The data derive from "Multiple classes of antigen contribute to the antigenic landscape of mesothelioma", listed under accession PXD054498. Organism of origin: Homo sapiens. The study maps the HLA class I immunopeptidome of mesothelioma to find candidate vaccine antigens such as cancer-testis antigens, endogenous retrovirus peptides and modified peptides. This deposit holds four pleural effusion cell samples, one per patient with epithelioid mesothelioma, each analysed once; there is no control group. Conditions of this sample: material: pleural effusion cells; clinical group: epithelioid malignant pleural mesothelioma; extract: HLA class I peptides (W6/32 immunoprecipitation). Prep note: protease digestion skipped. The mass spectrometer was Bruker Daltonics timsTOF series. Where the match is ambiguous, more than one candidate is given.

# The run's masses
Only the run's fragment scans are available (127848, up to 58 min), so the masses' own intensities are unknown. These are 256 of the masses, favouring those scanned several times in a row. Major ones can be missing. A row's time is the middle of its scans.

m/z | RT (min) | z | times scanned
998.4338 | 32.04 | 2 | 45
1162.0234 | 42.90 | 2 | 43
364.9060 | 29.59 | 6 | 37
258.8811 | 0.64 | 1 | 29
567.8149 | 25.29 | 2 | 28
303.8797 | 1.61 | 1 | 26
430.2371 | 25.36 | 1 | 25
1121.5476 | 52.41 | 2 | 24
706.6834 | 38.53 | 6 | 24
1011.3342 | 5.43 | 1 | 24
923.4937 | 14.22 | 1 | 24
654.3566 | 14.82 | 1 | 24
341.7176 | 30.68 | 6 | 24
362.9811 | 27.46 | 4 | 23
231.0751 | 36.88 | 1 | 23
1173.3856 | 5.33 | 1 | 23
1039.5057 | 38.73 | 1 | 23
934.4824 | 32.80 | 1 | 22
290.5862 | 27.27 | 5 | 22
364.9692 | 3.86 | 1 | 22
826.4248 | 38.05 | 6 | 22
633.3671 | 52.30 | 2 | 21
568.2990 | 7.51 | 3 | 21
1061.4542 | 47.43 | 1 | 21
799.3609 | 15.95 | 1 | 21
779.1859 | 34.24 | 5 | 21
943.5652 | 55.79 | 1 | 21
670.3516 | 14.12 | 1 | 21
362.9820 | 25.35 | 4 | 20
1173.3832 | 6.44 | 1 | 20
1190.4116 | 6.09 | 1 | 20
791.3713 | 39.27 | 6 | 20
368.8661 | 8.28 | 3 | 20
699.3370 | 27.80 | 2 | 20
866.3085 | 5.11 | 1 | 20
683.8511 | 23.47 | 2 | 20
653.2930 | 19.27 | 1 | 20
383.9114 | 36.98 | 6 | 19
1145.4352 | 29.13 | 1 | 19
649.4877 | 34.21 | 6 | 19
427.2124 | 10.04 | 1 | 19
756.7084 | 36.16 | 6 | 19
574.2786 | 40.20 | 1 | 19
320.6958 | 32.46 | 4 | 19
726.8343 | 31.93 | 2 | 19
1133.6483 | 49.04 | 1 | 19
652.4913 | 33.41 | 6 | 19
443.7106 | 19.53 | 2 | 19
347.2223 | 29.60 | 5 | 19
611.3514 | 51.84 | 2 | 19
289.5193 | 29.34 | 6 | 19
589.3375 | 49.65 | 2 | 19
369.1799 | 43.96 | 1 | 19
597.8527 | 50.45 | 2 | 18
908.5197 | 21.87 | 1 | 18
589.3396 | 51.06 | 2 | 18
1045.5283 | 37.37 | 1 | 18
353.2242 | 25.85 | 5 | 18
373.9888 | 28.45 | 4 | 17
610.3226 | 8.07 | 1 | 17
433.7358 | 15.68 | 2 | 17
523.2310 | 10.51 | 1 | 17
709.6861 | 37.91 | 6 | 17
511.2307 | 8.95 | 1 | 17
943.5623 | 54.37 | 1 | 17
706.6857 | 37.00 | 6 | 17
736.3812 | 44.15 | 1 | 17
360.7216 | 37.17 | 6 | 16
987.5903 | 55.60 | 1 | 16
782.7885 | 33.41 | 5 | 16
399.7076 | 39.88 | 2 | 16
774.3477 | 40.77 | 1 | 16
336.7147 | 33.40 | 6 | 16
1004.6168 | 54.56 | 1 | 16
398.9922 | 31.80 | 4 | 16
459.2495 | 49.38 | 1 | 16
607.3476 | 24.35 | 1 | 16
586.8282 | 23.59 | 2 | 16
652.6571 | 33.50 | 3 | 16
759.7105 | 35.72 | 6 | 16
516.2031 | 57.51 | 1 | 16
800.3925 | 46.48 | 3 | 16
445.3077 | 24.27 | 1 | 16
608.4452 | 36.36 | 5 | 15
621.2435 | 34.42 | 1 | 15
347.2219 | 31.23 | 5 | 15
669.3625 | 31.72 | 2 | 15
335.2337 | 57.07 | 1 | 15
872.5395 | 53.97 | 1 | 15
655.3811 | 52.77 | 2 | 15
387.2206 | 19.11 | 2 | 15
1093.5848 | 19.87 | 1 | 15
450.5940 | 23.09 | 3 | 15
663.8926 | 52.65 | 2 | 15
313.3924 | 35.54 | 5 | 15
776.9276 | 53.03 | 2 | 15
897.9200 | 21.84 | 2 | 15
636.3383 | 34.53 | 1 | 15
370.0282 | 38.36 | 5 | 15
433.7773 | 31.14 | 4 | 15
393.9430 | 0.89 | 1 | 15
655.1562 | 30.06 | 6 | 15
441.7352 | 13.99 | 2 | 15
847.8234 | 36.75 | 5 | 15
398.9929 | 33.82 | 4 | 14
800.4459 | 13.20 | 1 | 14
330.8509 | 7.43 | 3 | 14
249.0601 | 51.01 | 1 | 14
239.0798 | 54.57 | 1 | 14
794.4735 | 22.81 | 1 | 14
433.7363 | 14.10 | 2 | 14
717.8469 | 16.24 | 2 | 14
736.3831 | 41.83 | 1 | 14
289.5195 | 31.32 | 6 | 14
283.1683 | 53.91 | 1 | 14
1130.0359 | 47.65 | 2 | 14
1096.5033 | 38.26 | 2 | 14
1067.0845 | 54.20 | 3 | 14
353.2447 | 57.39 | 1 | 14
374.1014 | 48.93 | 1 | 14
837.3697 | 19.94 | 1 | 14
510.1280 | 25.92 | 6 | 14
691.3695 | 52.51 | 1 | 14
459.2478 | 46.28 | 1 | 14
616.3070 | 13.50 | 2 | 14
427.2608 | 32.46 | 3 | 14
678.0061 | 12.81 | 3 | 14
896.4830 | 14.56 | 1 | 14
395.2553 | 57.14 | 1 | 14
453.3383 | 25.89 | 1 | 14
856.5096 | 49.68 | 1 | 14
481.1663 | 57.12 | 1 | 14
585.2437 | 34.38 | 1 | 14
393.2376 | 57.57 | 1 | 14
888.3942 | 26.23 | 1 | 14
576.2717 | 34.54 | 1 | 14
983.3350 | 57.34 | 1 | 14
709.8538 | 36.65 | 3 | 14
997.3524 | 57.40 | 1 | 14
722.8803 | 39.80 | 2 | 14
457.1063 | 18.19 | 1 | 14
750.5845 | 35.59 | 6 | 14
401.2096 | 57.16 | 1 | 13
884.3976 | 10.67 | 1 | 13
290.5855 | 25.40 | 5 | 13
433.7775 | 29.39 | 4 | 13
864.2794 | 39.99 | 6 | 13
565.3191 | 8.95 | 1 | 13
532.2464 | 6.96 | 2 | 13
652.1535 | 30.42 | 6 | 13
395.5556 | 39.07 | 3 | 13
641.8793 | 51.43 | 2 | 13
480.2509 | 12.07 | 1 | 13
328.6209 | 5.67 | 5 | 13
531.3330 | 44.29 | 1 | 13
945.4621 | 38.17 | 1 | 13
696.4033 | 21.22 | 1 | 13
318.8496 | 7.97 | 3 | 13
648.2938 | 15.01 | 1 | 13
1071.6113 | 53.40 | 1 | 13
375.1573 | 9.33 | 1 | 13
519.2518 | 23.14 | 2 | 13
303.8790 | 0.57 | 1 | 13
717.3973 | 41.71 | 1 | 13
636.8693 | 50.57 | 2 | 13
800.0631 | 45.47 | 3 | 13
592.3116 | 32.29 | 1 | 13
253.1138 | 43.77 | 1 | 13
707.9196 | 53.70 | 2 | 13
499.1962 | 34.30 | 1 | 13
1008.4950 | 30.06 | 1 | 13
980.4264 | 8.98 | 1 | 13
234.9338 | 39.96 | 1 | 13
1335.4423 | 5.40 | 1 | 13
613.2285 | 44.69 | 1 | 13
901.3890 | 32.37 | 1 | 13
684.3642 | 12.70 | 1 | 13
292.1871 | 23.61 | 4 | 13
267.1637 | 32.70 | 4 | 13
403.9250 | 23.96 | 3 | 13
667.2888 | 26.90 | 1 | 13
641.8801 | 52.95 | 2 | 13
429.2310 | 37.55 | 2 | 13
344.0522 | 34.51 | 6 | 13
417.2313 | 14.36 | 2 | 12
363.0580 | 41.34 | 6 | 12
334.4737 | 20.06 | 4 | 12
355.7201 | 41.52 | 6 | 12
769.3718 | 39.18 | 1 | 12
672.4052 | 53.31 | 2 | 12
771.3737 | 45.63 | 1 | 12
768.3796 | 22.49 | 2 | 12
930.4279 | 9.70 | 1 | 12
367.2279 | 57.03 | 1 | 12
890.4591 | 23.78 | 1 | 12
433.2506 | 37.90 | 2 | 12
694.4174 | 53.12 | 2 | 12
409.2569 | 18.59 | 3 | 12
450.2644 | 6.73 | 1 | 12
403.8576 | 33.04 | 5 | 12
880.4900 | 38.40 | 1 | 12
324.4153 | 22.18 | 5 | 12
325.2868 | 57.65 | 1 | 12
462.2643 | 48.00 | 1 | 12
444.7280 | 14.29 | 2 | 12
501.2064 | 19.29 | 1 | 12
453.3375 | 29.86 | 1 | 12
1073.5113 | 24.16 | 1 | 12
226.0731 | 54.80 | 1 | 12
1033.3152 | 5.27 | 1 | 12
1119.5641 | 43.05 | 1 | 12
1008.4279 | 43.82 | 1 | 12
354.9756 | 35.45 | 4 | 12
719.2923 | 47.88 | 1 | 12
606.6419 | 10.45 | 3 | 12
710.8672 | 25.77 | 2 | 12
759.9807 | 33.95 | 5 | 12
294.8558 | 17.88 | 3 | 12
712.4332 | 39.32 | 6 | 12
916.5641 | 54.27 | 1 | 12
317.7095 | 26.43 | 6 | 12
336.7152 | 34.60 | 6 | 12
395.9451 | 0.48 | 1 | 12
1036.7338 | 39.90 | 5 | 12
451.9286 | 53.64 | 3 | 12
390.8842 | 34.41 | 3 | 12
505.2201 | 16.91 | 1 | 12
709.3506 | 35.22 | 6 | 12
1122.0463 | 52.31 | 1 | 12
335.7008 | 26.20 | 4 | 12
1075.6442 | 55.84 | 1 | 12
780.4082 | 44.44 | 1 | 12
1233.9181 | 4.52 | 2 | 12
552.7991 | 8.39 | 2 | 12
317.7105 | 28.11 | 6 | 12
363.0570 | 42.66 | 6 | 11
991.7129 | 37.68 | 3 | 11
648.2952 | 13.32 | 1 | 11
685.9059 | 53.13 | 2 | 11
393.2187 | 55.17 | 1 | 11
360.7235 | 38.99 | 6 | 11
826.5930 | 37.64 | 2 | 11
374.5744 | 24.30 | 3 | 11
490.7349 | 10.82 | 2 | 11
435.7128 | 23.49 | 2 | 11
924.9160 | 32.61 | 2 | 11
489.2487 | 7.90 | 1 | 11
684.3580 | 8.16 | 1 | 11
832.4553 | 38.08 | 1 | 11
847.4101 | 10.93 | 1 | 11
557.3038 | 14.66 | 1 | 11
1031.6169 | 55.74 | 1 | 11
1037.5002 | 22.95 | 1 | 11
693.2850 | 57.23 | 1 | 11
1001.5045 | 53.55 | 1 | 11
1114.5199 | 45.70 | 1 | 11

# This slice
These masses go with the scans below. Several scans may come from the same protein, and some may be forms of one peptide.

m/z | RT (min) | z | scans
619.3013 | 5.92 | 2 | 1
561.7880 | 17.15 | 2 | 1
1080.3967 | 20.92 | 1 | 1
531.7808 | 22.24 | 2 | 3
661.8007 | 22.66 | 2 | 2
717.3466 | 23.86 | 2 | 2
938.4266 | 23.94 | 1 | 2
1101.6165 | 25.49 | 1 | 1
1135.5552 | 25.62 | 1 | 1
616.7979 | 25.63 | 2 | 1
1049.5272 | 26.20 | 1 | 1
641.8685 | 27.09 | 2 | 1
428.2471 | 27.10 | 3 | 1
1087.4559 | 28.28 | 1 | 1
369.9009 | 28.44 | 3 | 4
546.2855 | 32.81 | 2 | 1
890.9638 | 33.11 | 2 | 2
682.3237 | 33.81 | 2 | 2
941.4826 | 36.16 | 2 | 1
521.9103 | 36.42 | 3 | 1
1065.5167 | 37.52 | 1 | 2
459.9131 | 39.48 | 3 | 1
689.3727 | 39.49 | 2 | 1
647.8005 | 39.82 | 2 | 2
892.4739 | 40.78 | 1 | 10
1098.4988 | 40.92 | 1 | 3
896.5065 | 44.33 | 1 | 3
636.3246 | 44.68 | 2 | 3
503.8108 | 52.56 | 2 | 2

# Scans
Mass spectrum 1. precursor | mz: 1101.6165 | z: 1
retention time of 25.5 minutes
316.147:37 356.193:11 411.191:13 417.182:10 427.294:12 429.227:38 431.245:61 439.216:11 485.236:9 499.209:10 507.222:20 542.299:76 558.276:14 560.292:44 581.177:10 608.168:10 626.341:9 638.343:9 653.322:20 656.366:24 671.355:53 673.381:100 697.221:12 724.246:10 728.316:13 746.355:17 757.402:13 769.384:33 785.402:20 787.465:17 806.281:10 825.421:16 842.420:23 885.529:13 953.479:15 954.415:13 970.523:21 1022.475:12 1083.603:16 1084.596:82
What each peak is: y4 = 431.25, y5 = 560.29, y6 = 673.38, y8 = 885.53, b3 = 316.15, b4 = 429.23, b5 = 542.30, b6 = 671.36, b7 = 785.40, b8 = 842.42, b9 = 970.52, y6-NH3 = 656.37, b6-H2O = 653.32, b8-NH3 = 825.42, b9-NH3 = 953.48, a7 = 757.40, prec-H2O = 1083.60, prec-NH3 = 1084.60
Call: SEVILENGKL
Confidence in the match: 0.99
Protein: Integrin beta-1 (ITGB1, P05556)

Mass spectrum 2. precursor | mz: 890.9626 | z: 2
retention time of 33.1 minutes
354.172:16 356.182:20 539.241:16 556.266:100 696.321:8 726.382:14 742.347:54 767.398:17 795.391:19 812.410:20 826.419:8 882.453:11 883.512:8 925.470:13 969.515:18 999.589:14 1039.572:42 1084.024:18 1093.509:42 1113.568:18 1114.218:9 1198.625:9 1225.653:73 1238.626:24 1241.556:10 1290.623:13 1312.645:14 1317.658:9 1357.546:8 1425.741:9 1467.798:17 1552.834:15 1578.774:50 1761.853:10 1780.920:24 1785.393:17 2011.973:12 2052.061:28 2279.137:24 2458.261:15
What each peak is: y5 = 556.27, y6 = 742.35, y8 = 969.52, y11 = 1312.65, y12 = 1425.74, b3 = 356.18, b7 = 812.41, b9 = 1039.57, b10 = 1225.65, y5-NH3 = 539.24, b6-NH3 = 696.32, b7-NH3 = 795.39, prec-NH3 2+ = 882.45, prec = 1780.92, int. PQQ = 354.17
Call: LNQIDEVKVWPQQPS
Confidence in the match: 0.90
Protein: Alpha-2-HS-glycoprotein (AHSG, P02765)

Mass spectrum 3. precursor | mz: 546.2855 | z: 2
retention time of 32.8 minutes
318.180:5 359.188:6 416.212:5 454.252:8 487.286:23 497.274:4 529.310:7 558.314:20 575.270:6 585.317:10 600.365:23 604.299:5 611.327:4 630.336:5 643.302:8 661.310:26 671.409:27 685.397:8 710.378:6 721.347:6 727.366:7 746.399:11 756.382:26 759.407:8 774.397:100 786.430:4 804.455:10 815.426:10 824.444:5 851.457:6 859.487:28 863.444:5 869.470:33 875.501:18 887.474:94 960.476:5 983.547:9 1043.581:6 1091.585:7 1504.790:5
What each peak is: y2 = 318.18, y7 = 804.46, y8 = 875.50, b4 = 416.21, b6 = 604.30, b7 = 661.31, b8 = 774.40, b9 = 887.47, y7-H2O = 786.43, b7-H2O = 643.30, b8-H2O = 756.38, b9-H2O = 869.47, a8 = 746.40, a9 = 859.49, int. TSGL = 359.19
Call: SEAKTSGLLW
Confidence in the match: 0.99
Protein: Calcium uniporter regulatory subunit MCUb, mitochondrial (MCUB, Q9NWR8)

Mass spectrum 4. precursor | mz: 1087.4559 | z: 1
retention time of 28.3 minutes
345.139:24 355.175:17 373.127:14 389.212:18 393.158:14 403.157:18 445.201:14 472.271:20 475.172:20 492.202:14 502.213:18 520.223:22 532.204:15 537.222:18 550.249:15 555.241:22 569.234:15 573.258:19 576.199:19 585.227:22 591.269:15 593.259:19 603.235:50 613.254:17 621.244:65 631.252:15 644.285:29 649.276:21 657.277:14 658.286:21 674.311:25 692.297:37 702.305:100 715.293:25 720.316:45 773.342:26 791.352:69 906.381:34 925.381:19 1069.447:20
What each peak is: b4 = 373.13, b6 = 621.24, b7 = 720.32, b8 = 791.35, b9 = 906.38, y5-H2O = 550.25, b6-H2O = 603.24, b7-H2O = 702.31, b8-H2O = 773.34, a4 = 345.14, a6 = 593.26, prec-H2O = 1069.45
Call: AEGDFTVADY
Confidence in the match: 0.99
Protein: E3 ubiquitin-protein ligase TTC3 (TTC3, P53804)

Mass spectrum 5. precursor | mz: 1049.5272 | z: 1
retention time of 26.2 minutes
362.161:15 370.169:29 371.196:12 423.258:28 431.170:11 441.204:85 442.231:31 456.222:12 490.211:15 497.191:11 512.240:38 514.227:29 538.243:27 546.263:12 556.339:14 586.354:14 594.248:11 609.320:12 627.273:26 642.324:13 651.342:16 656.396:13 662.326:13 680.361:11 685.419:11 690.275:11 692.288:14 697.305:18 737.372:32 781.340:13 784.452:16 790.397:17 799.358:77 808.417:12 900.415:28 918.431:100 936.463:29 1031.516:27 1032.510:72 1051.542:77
What each peak is: y3 = 423.26, y5 = 609.32, y6 = 680.36, y7 = 808.42, y8 = 936.46, b3 = 370.17, b4 = 441.20, b5 = 512.24, b6 = 627.27, b8 = 918.43, y6-H2O = 662.33, y7-H2O = 790.40, b7-H2O = 737.37, b8-H2O = 900.42, prec-H2O = 1031.52, prec-NH3 = 1032.51
Call: [Acetyl]-AQQAADKYL
Confidence in the match: 0.99
Protein: Myosin-9 (MYH9, P35579)

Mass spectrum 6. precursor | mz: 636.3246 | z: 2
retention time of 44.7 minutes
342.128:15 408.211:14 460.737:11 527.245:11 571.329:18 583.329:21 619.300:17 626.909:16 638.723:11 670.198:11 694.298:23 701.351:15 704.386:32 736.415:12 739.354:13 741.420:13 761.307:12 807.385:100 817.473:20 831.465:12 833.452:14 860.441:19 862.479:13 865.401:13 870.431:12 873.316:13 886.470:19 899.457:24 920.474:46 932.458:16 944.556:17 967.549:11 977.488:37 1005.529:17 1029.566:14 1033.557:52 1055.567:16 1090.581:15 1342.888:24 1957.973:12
What each peak is: y9 = 1055.57, b6 = 694.30, b7 = 807.39, b8 = 920.47, b8 2+ = 460.74, b9 = 1033.56, b10 = 1090.58
Call: SESDKFILLGY
Confidence in the match: 0.99
Protein: DnaJ homolog subfamily C member 16 (DNAJC16, Q9Y2G8)

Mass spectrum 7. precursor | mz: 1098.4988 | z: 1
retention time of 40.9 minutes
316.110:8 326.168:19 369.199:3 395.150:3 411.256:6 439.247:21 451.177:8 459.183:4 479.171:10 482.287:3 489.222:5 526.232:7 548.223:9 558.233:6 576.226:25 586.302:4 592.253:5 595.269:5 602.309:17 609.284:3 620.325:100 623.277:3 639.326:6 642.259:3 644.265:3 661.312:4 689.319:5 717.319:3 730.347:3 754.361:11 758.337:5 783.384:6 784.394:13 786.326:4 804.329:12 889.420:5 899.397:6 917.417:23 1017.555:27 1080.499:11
What each peak is: y5 = 620.33, y6 = 783.38, b3 = 316.11, b4 = 479.17, b5 = 576.23, b6 = 689.32, b7 = 804.33, b8 = 917.42, y5-H2O = 602.31, b7-H2O = 786.33, b8-H2O = 899.40, a4 = 451.18, a5 = 548.22, a6 = 661.31, a8 = 889.42, prec-H2O = 1080.50, int. PID = 326.17, int. PIDL = 439.25, int. DYPI = 489.22
Call: AEDYPIDLY
Confidence in the match: 0.99
Protein: Integrin beta-1 (ITGB1, P05556)

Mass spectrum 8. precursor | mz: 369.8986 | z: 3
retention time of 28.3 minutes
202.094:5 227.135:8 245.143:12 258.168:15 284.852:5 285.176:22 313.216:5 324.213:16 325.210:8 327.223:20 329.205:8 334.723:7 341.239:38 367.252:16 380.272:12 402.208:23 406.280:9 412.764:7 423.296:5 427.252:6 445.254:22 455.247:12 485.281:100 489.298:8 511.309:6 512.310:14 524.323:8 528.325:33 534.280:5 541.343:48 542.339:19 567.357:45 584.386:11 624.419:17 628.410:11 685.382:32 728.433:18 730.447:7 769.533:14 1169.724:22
What each peak is: none
Call: not identified

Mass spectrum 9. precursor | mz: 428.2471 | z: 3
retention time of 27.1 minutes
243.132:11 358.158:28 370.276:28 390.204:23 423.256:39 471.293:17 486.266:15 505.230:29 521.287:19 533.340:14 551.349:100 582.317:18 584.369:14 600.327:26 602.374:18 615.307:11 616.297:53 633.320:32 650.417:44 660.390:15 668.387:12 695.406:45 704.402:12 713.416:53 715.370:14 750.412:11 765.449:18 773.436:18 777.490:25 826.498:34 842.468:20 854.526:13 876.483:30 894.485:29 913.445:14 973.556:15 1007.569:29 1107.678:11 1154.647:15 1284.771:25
What each peak is: y3 = 423.26, y4 = 551.35, y5 = 650.42, y6 = 765.45, y7 = 894.49, y8 = 1007.57, y9 = 1154.65, b5 = 633.32, y4-H2O = 533.34, y7-H2O = 876.48, b5-H2O = 615.31, b5-NH3 = 616.30, b7-H2O = 842.47, int. LE = 243.13, int. LED = 358.16, int. KKL = 370.28, int. FLE = 390.20, int. DVKK = 471.29, int. FLED = 505.23
Call: KFLEDVKKLY
Confidence in the match: 0.99
Protein: Alpha-1-antitrypsin (SERPINA1, P01009)

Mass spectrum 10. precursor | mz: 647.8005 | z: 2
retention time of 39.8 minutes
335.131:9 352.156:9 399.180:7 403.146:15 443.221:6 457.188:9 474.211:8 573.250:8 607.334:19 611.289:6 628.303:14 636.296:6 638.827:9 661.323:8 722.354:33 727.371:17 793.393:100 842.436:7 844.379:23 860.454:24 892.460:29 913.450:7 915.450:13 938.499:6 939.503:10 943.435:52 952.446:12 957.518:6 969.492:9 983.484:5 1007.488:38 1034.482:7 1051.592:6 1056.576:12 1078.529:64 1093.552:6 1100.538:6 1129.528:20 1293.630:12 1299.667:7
What each peak is: y2 = 352.16, y4 = 607.33, y5 = 722.35, y6 = 793.39, y7 = 892.46, y8 = 1007.49, y9 = 1078.53, b4 = 403.15, b6 = 573.25, b8 = 844.38, b9 = 943.44, b10 = 1129.53, a9 = 915.45
Call: SEADVADRVWF
Confidence in the match: 0.99
Protein: Palmitoyltransferase ZDHHC7 (ZDHHC7, Q9NXF8)

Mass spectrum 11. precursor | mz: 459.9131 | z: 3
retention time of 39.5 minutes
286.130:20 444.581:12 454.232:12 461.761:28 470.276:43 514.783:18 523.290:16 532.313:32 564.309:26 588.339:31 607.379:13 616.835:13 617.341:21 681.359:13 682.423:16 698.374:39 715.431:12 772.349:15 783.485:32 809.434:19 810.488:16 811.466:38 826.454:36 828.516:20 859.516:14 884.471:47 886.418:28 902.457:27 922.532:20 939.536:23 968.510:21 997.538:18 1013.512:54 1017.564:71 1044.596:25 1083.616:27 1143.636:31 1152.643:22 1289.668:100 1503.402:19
What each peak is: y6 = 902.46, y8 = 1143.64, b7 = 859.52, b8 2+ = 523.29, y5-NH3 = 772.35, y7-NH3 = 1013.51, y9-NH3 = 1289.67, b8-NH3 2+ = 514.78, prec-NH3 3+ = 454.23
Call: AYLKLRNWQW
Confidence in the match: 0.90
Protein: Myosin-9 (MYH9, P35579) (or a close relative)

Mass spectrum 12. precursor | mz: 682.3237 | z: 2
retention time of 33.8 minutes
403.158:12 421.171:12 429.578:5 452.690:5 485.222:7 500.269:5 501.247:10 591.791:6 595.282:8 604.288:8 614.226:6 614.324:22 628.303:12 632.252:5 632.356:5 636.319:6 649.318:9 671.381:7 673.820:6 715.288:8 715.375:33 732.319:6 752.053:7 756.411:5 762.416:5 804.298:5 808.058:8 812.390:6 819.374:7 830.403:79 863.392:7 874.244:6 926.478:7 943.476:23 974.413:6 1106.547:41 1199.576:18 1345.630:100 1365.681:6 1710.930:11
What each peak is: y3 = 501.25, y4 = 614.32, y5 = 715.38, y6 = 830.40, y7 = 943.48, y8 = 1106.55, b3 = 421.17, b9 2+ = 591.79, y6-H2O = 812.39, b3-H2O = 403.16, b5-NH3 = 632.25, b6-H2O = 732.32, prec-NH3 2+ = 673.82
Call: QEYLDTLYRY
Confidence in the match: 0.99
Protein: Eukaryotic translation initiation factor 3 subunit E (EIF3E, P60228)

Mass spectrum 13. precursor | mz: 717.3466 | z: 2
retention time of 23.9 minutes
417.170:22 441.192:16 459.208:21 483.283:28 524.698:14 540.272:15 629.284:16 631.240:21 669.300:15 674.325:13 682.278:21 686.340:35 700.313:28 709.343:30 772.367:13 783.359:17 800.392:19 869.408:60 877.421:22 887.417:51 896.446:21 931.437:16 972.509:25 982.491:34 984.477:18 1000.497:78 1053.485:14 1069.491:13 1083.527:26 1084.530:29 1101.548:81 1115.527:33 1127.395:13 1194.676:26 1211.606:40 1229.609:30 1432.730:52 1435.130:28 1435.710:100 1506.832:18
What each peak is: b4 = 459.21, b6 = 686.34, b7 = 800.39, b8 = 887.42, b9 = 1000.50, b10 = 1101.55, b11 = 1229.61, y3-NH3 = 417.17, b5-H2O = 540.27, b7-NH3 = 783.36, b8-H2O = 869.41, b9-H2O = 982.49, b10-H2O = 1083.53, b10-NH3 = 1084.53, b11-H2O = 1211.61, a9 = 972.51
Call: NEKSVQNSITQW
Confidence in the match: 0.98
Protein: Ubiquitin-conjugating enzyme E2 W (UBE2W, Q96B02)

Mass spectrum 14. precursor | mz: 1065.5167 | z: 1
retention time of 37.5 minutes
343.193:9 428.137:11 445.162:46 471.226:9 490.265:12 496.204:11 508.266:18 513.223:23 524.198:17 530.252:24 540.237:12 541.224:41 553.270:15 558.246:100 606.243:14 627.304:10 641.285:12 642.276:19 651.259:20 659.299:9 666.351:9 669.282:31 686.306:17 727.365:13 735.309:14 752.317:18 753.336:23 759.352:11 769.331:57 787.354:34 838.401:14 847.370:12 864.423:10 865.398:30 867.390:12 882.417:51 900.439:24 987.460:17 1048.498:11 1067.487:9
What each peak is: y4 = 508.27, b4 = 445.16, b5 = 558.25, b6 = 686.31, b7 = 787.35, b8 = 900.44, y4-H2O = 490.27, b4-NH3 = 428.14, b5-H2O = 540.24, b5-NH3 = 541.22, b6-NH3 = 669.28, b7-H2O = 769.33, b8-H2O = 882.42, a5 = 530.25, a7 = 759.35, prec-NH3 = 1048.50, int. IQT = 343.19
Call: SENNIQTIF
Confidence in the match: 0.99
Protein: Integrin beta-1 (ITGB1, P05556)

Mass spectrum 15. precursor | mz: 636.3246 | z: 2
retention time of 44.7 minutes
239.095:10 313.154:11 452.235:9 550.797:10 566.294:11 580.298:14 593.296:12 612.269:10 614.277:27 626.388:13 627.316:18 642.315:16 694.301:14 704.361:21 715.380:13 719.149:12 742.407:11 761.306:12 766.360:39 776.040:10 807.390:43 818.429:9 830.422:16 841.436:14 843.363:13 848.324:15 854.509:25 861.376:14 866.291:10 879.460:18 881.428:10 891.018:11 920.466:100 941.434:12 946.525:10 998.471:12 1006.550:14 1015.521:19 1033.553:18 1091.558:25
The same precursor as scan 6 and at about the same time. The peaks in common include that scan's b6, b7, b8 and b9.
What each peak is: b6 = 694.30, b7 = 807.39, b8 = 920.47, b9 = 1033.55, prec-H2O 2+ = 627.32
Call: SESDKFILLGY
Confidence in the match: 0.90
Protein: DnaJ homolog subfamily C member 16 (DNAJC16, Q9Y2G8)

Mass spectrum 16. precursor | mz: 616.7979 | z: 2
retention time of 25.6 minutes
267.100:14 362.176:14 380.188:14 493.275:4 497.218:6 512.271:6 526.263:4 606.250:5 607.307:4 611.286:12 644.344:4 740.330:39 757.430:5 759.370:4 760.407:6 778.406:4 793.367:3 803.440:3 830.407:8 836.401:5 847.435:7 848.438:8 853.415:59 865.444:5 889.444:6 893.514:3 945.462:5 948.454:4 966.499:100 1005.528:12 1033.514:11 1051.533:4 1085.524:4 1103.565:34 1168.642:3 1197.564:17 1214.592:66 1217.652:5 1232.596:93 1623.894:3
What each peak is: y4 = 611.29, y5 = 740.33, y6 = 853.42, y7 = 966.50, y8 = 1103.57, b2 = 267.10, b3 = 380.19, b4 = 493.28, b6 = 778.41, b7 = 865.44, b8 = 1051.53, b8 2+ = 526.26, y6-NH3 = 836.40, y8-H2O = 1085.52, b3-H2O = 362.18, b6-H2O = 760.41, b7-H2O = 847.44, b7-NH3 = 848.44, b8-H2O = 1033.51, prec = 1232.60
Call: EHLLERSWY
Confidence in the match: 0.99
Protein: E3 ubiquitin-protein ligase synoviolin (SYVN1, Q86TM6)

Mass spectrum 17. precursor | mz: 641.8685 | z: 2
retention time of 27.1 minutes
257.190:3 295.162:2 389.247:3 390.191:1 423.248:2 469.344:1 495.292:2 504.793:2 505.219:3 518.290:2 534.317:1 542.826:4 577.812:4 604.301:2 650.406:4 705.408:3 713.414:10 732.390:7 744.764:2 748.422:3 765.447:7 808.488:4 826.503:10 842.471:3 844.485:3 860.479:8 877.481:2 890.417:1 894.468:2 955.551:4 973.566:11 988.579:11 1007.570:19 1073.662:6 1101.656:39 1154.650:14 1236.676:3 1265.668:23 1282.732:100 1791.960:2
The same neutral mass as scan 9, at another charge and at about the same time. Recurring here: scan 9's y3, y5, y6, y7, y8 and y9.
What each peak is: y2 = 295.16, y3 = 423.25, y5 = 650.41, y6 = 765.45, y7 = 894.47, y8 = 1007.57, y9 = 1154.65, y9 2+ = 577.81, b3 = 389.25, b4 = 518.29, b6 = 732.39, b7 = 860.48, b8 = 988.58, b9 = 1101.66, y4-NH3 = 534.32, y6-NH3 = 748.42, y7-NH3 = 877.48, y8-H2O 2+ = 495.29, b7-H2O = 842.47, b9-NH3 2+ = 542.83, a9 = 1073.66, prec = 1282.73, int. KK = 257.19, int. VKKL = 469.34, int. FLED = 505.22
Call: KFLEDVKKLY
Confidence in the match: 0.99
Protein: Alpha-1-antitrypsin (SERPINA1, P01009)

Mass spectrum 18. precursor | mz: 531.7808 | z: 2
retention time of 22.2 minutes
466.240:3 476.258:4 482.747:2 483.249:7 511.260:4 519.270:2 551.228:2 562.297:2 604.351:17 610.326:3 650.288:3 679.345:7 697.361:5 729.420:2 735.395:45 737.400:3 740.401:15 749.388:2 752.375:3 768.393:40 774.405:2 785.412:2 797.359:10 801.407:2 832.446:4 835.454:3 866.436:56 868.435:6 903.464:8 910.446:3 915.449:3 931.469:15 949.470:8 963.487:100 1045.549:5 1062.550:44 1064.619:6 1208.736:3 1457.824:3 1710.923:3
What each peak is: y4 = 476.26, y5 = 604.35, y6 = 735.40, y7 = 866.44, y8 = 963.49, prec = 1062.55
Call: VPMMKRLGM
Confidence in the match: 0.99
Protein: Alpha-1-antitrypsin (SERPINA1, P01009)

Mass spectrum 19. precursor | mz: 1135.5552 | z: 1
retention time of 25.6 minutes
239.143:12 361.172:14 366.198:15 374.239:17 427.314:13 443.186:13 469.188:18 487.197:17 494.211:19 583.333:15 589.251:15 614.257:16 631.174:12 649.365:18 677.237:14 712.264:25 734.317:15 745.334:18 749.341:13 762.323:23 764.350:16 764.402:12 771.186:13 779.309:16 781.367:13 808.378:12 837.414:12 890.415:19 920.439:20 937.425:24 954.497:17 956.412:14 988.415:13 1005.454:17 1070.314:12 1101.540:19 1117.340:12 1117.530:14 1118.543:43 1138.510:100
What each peak is: y3 = 374.24, y5 = 649.37, y6 = 764.40, b4 = 487.20, b6 = 762.32, b7 = 890.42, b4-H2O = 469.19, prec-H2O = 1117.53, prec-NH3 = 1118.54
Call: EELDFQKNI
Confidence in the match: 0.99
Protein: Prelamin-A/C (LMNA, P02545)

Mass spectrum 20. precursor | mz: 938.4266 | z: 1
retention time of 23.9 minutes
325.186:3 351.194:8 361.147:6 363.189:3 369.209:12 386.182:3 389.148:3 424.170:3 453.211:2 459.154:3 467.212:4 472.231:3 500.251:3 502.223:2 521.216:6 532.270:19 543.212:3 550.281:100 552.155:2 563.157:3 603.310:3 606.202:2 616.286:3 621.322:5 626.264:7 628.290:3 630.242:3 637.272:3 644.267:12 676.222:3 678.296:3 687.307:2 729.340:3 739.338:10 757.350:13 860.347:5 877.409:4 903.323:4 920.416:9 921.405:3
What each peak is: y5 = 550.28, y6 = 621.32, b4 = 389.15, b6 = 543.21, b7 = 644.27, b8 = 757.35, y5-H2O = 532.27, y6-H2O = 603.31, b7-H2O = 626.26, b8-H2O = 739.34, a4 = 361.15, prec-H2O = 920.42, prec-NH3 = 921.41, int. PGTL = 369.21
Call: MEGAPGTLY
Confidence in the match: 0.99
Protein: Ubiquitin-conjugating enzyme E2 W (UBE2W, Q96B02)

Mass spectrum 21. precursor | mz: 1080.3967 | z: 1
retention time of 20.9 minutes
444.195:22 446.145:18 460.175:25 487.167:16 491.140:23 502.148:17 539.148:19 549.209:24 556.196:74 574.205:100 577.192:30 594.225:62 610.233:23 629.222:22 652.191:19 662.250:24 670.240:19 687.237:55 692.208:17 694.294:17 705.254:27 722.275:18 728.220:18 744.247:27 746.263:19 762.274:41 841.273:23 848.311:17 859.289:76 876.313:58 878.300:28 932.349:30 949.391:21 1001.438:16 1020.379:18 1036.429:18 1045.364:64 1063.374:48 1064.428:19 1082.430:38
What each peak is: y5 = 594.23, y6 = 722.28, b4 = 487.17, b5 = 574.21, b6 = 705.25, b7 = 762.27, b8 = 876.31, y5-NH3 = 577.19, b5-H2O = 556.20, b6-H2O = 687.24, b7-H2O = 744.25, b8-NH3 = 859.29, a8 = 848.31, prec-NH3 = 1063.37
Call: NEDQSMGNW
Confidence in the match: 0.99
Protein: Prelamin-A/C (LMNA, P02545)

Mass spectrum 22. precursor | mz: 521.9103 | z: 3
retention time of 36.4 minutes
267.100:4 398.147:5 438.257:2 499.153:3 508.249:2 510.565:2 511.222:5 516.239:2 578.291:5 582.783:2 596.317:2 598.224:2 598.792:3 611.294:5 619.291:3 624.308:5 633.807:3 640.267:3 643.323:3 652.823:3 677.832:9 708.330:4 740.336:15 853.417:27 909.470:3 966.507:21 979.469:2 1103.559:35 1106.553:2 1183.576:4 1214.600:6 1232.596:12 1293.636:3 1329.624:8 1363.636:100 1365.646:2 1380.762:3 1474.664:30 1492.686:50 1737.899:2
Relative to scan 16, this peptide measures about 331.13 Da heavier. Shared peaks include that scan's y4, y5, y6, y7 and y8. Moved by the same mass: scan 16's b2 to 598.22 (b5 here).
What each peak is: y4 = 611.29, y5 = 740.34, y6 = 853.42, y7 = 966.51, y8 = 1103.56, y9 = 1232.60, y10 = 1363.64, y11 = 1492.69, b5 = 598.22, b10 2+ = 598.79, y9-H2O = 1214.60, y11-H2O = 1474.66, b11-NH3 = 1365.65, prec-NH3 3+ = 516.24, int. MEH = 398.15
Call: AEMEHLLERSWY
Confidence in the match: 0.99
Protein: E3 ubiquitin-protein ligase synoviolin (SYVN1, Q86TM6)

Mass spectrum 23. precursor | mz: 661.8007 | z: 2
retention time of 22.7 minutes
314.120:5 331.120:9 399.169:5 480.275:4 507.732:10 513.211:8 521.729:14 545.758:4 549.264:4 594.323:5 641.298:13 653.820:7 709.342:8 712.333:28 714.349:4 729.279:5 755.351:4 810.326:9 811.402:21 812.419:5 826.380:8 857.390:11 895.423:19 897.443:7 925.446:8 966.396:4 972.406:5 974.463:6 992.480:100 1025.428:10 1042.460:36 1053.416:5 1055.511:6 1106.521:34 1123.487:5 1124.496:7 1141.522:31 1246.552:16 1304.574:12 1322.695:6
What each peak is: y4 = 480.28, y5 = 594.32, y6 = 709.34, y7 = 895.42, y8 = 992.48, y9 = 1106.52, b3 = 331.12, b6 = 729.28, b9 = 1042.46, b9 2+ = 521.73, b10 = 1141.52, y8-H2O = 974.46, b9-NH3 = 1025.43, b9-NH3 2+ = 513.21, b10-NH3 = 1124.50, int. PWD = 399.17, int. PWDNK = 641.30, int. PWDNKA = 712.33
Call: SENPWDNKAVY
Confidence in the match: 0.99
Protein: E3 ubiquitin-protein ligase synoviolin (SYVN1, Q86TM6)

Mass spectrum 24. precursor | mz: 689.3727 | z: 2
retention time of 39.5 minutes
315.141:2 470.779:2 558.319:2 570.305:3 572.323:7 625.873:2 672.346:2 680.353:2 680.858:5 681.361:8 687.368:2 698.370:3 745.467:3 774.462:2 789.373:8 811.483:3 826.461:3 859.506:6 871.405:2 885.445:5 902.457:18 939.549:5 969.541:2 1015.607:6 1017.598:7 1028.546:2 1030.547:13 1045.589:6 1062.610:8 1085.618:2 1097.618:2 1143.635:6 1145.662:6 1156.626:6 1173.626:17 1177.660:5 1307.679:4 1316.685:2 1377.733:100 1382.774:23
The same neutral mass as scan 11, in a different charge state and at about the same time. The peaks in common include scan 11's b7, y6 and y8.
What each peak is: y5 = 789.37, y6 = 902.46, y7 = 1030.55, y8 = 1143.64, y8 2+ = 572.32, b6 = 745.47, b7 = 859.51, b8 = 1045.59, y2-H2O = 315.14, b9-NH3 = 1156.63, a8 = 1017.60, prec-NH3 2+ = 680.86, prec = 1377.73, int. LRNW = 570.31
Call: AYLKLRNWQW
Confidence in the match: 0.99
Protein: Myosin-9 (MYH9, P35579) (or a close relative)

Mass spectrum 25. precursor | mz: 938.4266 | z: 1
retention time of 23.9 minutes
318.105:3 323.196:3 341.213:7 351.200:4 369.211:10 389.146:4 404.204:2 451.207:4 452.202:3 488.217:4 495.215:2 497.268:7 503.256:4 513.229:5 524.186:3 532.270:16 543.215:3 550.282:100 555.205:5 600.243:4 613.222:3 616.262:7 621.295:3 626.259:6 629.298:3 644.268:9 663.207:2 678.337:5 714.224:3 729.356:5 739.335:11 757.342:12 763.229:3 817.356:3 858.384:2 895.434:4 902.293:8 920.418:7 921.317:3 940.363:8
Same precursor as scan 20 and at about the same time. Shared peaks include that scan's b4, b6, b7, b8 and y5.
What each peak is: y5 = 550.28, y7 = 678.34, b3 = 318.11, b4 = 389.15, b6 = 543.22, b7 = 644.27, b8 = 757.34, y5-H2O = 532.27, b7-H2O = 626.26, b8-H2O = 739.34, a7 = 616.26, a8 = 729.36, prec-H2O = 920.42, int. PGTL = 369.21
Call: MEGAPGTLY
Confidence in the match: 0.99
Protein: Ubiquitin-conjugating enzyme E2 W (UBE2W, Q96B02)

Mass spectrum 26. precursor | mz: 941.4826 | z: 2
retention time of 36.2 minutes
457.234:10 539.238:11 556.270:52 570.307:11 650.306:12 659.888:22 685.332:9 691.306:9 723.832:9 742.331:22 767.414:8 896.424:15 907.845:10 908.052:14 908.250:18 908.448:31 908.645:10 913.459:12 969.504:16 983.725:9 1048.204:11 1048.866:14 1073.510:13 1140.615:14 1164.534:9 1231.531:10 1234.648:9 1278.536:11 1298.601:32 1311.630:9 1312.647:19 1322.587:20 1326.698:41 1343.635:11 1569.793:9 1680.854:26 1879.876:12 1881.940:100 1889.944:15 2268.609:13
Against scan 2, this peptide measures about 101.04 Da heavier. Shared peaks include scan 2's y5, y6, y8 and y11. Shifted by that mass: that scan's b3 to 457.23 (b4 here), b7 to 913.46 (b8 here), b9 to 1140.62 (b10 here), b10 to 1326.70 (b11 here).
What each peak is: y5 = 556.27, y6 = 742.33, y8 = 969.50, y11 = 1312.65, b4 = 457.23, b5 = 570.31, b6 = 685.33, b8 = 913.46, b10 = 1140.62, b11 = 1326.70, y5-NH3 = 539.24, b8-NH3 = 896.42, b13-H2O 2+ = 767.41, prec = 1881.94
Call: TLNQIDEVKVWPQQPS
Confidence in the match: 0.90
Protein: Alpha-2-HS-glycoprotein (AHSG, P02765)

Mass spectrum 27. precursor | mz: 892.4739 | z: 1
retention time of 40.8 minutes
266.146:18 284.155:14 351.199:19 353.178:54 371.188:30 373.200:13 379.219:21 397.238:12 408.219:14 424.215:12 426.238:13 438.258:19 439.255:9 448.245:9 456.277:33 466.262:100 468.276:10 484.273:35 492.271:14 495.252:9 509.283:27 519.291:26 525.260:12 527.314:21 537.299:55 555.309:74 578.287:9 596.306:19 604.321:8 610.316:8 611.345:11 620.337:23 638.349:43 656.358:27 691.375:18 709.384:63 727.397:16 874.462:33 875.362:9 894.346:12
What each peak is: b3 = 284.16, b4 = 371.19, b5 = 484.27, b6 = 555.31, b7 = 656.36, b8 = 727.40, b4-H2O = 353.18, b5-H2O = 466.26, b6-H2O = 537.30, b7-H2O = 638.35, b8-H2O = 709.38, a5 = 456.28, a6 = 527.31, prec-H2O = 874.46, int. SIAT = 373.20, int. PVSI = 397.24, int. PVSIA = 468.28
Call: SPVSIATAF
Confidence in the match: 0.99
Protein: Alpha-1-antitrypsin (SERPINA1, P01009)

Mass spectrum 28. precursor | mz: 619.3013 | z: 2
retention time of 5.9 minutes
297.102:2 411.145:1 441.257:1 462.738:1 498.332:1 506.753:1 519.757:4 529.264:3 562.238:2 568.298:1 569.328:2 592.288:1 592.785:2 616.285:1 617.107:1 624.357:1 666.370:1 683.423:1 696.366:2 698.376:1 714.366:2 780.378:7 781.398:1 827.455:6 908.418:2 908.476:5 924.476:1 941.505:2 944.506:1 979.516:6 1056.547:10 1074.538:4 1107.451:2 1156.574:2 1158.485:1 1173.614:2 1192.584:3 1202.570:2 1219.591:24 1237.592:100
What each peak is: y2 = 297.10, y3 = 411.15, y6 = 780.38, y7 = 908.48, y8 = 979.52, b6 = 714.37, b7 = 827.46, b8 = 941.51, b9 = 1056.55, b5-H2O = 568.30, b6-H2O = 696.37, b8-NH3 = 924.48, b8-NH3 2+ = 462.74, b9-H2O 2+ = 519.76, prec = 1237.59, int. KKQI = 498.33
Call: EEAKKQINDY
Confidence in the match: 0.99
Protein: Alpha-1-antitrypsin (SERPINA1, P01009)

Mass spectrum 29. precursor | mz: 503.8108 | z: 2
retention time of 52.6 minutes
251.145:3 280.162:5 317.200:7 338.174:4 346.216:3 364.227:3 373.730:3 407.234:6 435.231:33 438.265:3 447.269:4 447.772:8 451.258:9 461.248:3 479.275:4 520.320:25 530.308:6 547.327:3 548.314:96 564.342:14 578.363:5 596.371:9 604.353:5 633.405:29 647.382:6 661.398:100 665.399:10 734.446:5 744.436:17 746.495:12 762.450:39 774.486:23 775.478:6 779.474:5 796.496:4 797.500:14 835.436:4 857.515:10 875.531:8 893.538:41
What each peak is: y5 = 596.37, y7 = 796.50, y8 = 893.54, y8 2+ = 447.27, b5 = 548.31, b6 = 661.40, b7 = 774.49, b8 = 875.53, b8 2+ = 438.27, y5-H2O = 578.36, b3-H2O = 280.16, b5-H2O = 530.31, b8-H2O = 857.52, a5 = 520.32, a6 = 633.41, a7 = 746.50, int. LH = 251.15, int. SLH = 338.17, int. LHL = 364.23, int. PSLH = 435.23, int. SLHL = 451.26, b7 13C = 775.48
Call: LPSLHLITI
Confidence in the match: 0.99
Protein: Protocadherin-12 (PCDH12, Q9NPG4)

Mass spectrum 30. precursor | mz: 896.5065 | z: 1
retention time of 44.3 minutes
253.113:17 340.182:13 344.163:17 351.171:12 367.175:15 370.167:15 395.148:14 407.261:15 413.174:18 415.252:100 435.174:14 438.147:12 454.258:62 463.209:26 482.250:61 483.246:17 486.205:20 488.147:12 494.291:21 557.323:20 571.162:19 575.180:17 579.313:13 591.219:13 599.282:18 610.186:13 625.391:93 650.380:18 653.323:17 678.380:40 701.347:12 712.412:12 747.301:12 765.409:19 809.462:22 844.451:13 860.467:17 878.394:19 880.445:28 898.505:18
What each peak is: y4 = 415.25, y6 = 625.39, y7 = 712.41, y8 = 809.46, b5 = 482.25, b6 = 579.31, b7 = 678.38, b8 = 765.41, b4-H2O = 351.17, a5 = 454.26, a7 = 650.38, int. PLPV = 407.26, int. PLPVS = 494.29, b5 13C = 483.25
Call: SPSPLPVSL
Confidence in the match: 0.95
Protein: Protein HEG homolog 1 (HEG1, Q9ULI3)

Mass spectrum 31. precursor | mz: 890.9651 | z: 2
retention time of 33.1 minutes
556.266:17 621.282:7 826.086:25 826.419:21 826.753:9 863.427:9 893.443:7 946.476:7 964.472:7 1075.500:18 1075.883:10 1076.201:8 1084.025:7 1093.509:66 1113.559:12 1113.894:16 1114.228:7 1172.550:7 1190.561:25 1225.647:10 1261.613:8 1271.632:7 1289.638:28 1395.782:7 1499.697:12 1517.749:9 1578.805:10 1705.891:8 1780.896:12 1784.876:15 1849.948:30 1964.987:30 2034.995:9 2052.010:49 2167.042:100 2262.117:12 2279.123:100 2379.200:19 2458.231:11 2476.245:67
What each peak is: y5 = 556.27, b10 = 1225.65, b13 = 1578.81
Call: LNQIDEVKVWPQQPS
Confidence in the match: 0.60
Competing matches: SPEELRQREAAEPLVG - 0.15
Another sequence also explains some of the peaks.
Protein: Alpha-2-HS-glycoprotein (AHSG, P02765), if the peptide is right

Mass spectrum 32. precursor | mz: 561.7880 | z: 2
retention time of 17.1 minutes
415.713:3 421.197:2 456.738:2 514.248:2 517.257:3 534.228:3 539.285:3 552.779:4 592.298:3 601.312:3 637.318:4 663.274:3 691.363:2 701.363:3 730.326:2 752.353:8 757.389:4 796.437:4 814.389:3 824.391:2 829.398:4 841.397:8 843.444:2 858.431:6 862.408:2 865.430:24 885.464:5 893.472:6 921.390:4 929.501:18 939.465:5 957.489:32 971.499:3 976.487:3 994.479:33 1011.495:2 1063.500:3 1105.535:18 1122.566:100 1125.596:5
What each peak is: y5 = 637.32, y6 = 752.35, y7 = 865.43, y8 = 994.48, b6 = 757.39, b7 = 858.43, b8 = 957.49, y8-H2O = 976.49, b7-NH3 = 841.40, b7-NH3 2+ = 421.20, b8-H2O = 939.47, a8 = 929.50, prec-H2O 2+ = 552.78, prec = 1122.57
Call: KELDRDTVF
Confidence in the match: 0.99
Protein: Alpha-1-antitrypsin (SERPINA1, P01009)

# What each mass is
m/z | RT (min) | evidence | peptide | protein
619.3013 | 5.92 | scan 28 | EEAKKQINDY | SERPINA1
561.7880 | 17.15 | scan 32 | KELDRDTVF | SERPINA1
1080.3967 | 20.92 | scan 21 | NEDQSMGNW | LMNA
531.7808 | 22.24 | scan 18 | VPMMKRLGM | SERPINA1
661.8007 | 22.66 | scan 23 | SENPWDNKAVY | SYVN1
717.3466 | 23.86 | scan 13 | NEKSVQNSITQW | UBE2W
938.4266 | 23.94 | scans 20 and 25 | MEGAPGTLY | UBE2W
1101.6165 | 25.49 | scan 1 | SEVILENGKL | ITGB1
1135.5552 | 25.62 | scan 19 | EELDFQKNI | LMNA
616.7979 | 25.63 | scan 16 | EHLLERSWY | SYVN1
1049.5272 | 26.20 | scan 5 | [Acetyl]-AQQAADKYL | MYH9
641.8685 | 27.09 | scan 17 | KFLEDVKKLY | SERPINA1
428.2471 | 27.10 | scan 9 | KFLEDVKKLY | SERPINA1
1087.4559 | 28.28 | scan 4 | AEGDFTVADY | TTC3
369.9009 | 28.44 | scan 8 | not assigned | -
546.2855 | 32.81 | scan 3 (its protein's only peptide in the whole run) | SEAKTSGLLW | MCUB (rests on one peptide)
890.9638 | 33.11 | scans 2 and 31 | LNQIDEVKVWPQQPS | AHSG
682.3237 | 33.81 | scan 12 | QEYLDTLYRY | EIF3E
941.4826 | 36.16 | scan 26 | TLNQIDEVKVWPQQPS | AHSG
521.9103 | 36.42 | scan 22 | AEMEHLLERSWY | SYVN1
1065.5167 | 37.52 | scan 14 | SENNIQTIF | ITGB1
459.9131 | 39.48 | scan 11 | AYLKLRNWQW | MYH9 (or a close relative)
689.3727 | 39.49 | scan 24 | AYLKLRNWQW | MYH9 (or a close relative)
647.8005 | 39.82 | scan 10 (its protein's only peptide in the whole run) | SEADVADRVWF | ZDHHC7 (rests on one peptide)
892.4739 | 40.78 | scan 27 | SPVSIATAF | SERPINA1
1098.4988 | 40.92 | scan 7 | AEDYPIDLY | ITGB1
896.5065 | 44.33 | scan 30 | SPSPLPVSL | HEG1
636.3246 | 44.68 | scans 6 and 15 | SESDKFILLGY | DNAJC16
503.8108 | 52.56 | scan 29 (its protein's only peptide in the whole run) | LPSLHLITI | PCDH12 (rests on one peptide)

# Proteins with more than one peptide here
- Scans 1, 7 and 14: 3 peptides of Integrin beta-1 (ITGB1, P05556). These scans cover residues 138-146, 327-335 and 380-389 of its 798 residues.
- Scans 2 and 26: 2 peptides of Alpha-2-HS-glycoprotein (AHSG, P02765). These scans cover residues 59-74 of its 367 residues. Scan 31 may belong here too.
- Scans 5, 11 and 24: 2 peptides of Myosin-9 (MYH9, P35579). These scans cover residues 2-10 and 818-827 of its 1960 residues. 1 of the peptides could also come from a close relative.
- Scans 9, 17, 18, 27, 28 and 32: 5 peptides of Alpha-1-antitrypsin (SERPINA1, P01009). These scans cover residues 77-85, 153-162, 175-184, 198-206 and 242-250 of its 418 residues.
- Scans 13, 20 and 25: 2 peptides of Ubiquitin-conjugating enzyme E2 W (UBE2W, Q96B02). These scans cover residues 26-37 and 41-49 of its 151 residues.
- Scans 16, 22 and 23: 3 peptides of E3 ubiquitin-protein ligase synoviolin (SYVN1, Q86TM6). These scans cover residues 72-83 and 201-211 of its 617 residues.
- Scans 19 and 21: 2 peptides of Prelamin-A/C (LMNA, P02545). These scans cover residues 202-210 and 459-467 of its 664 residues.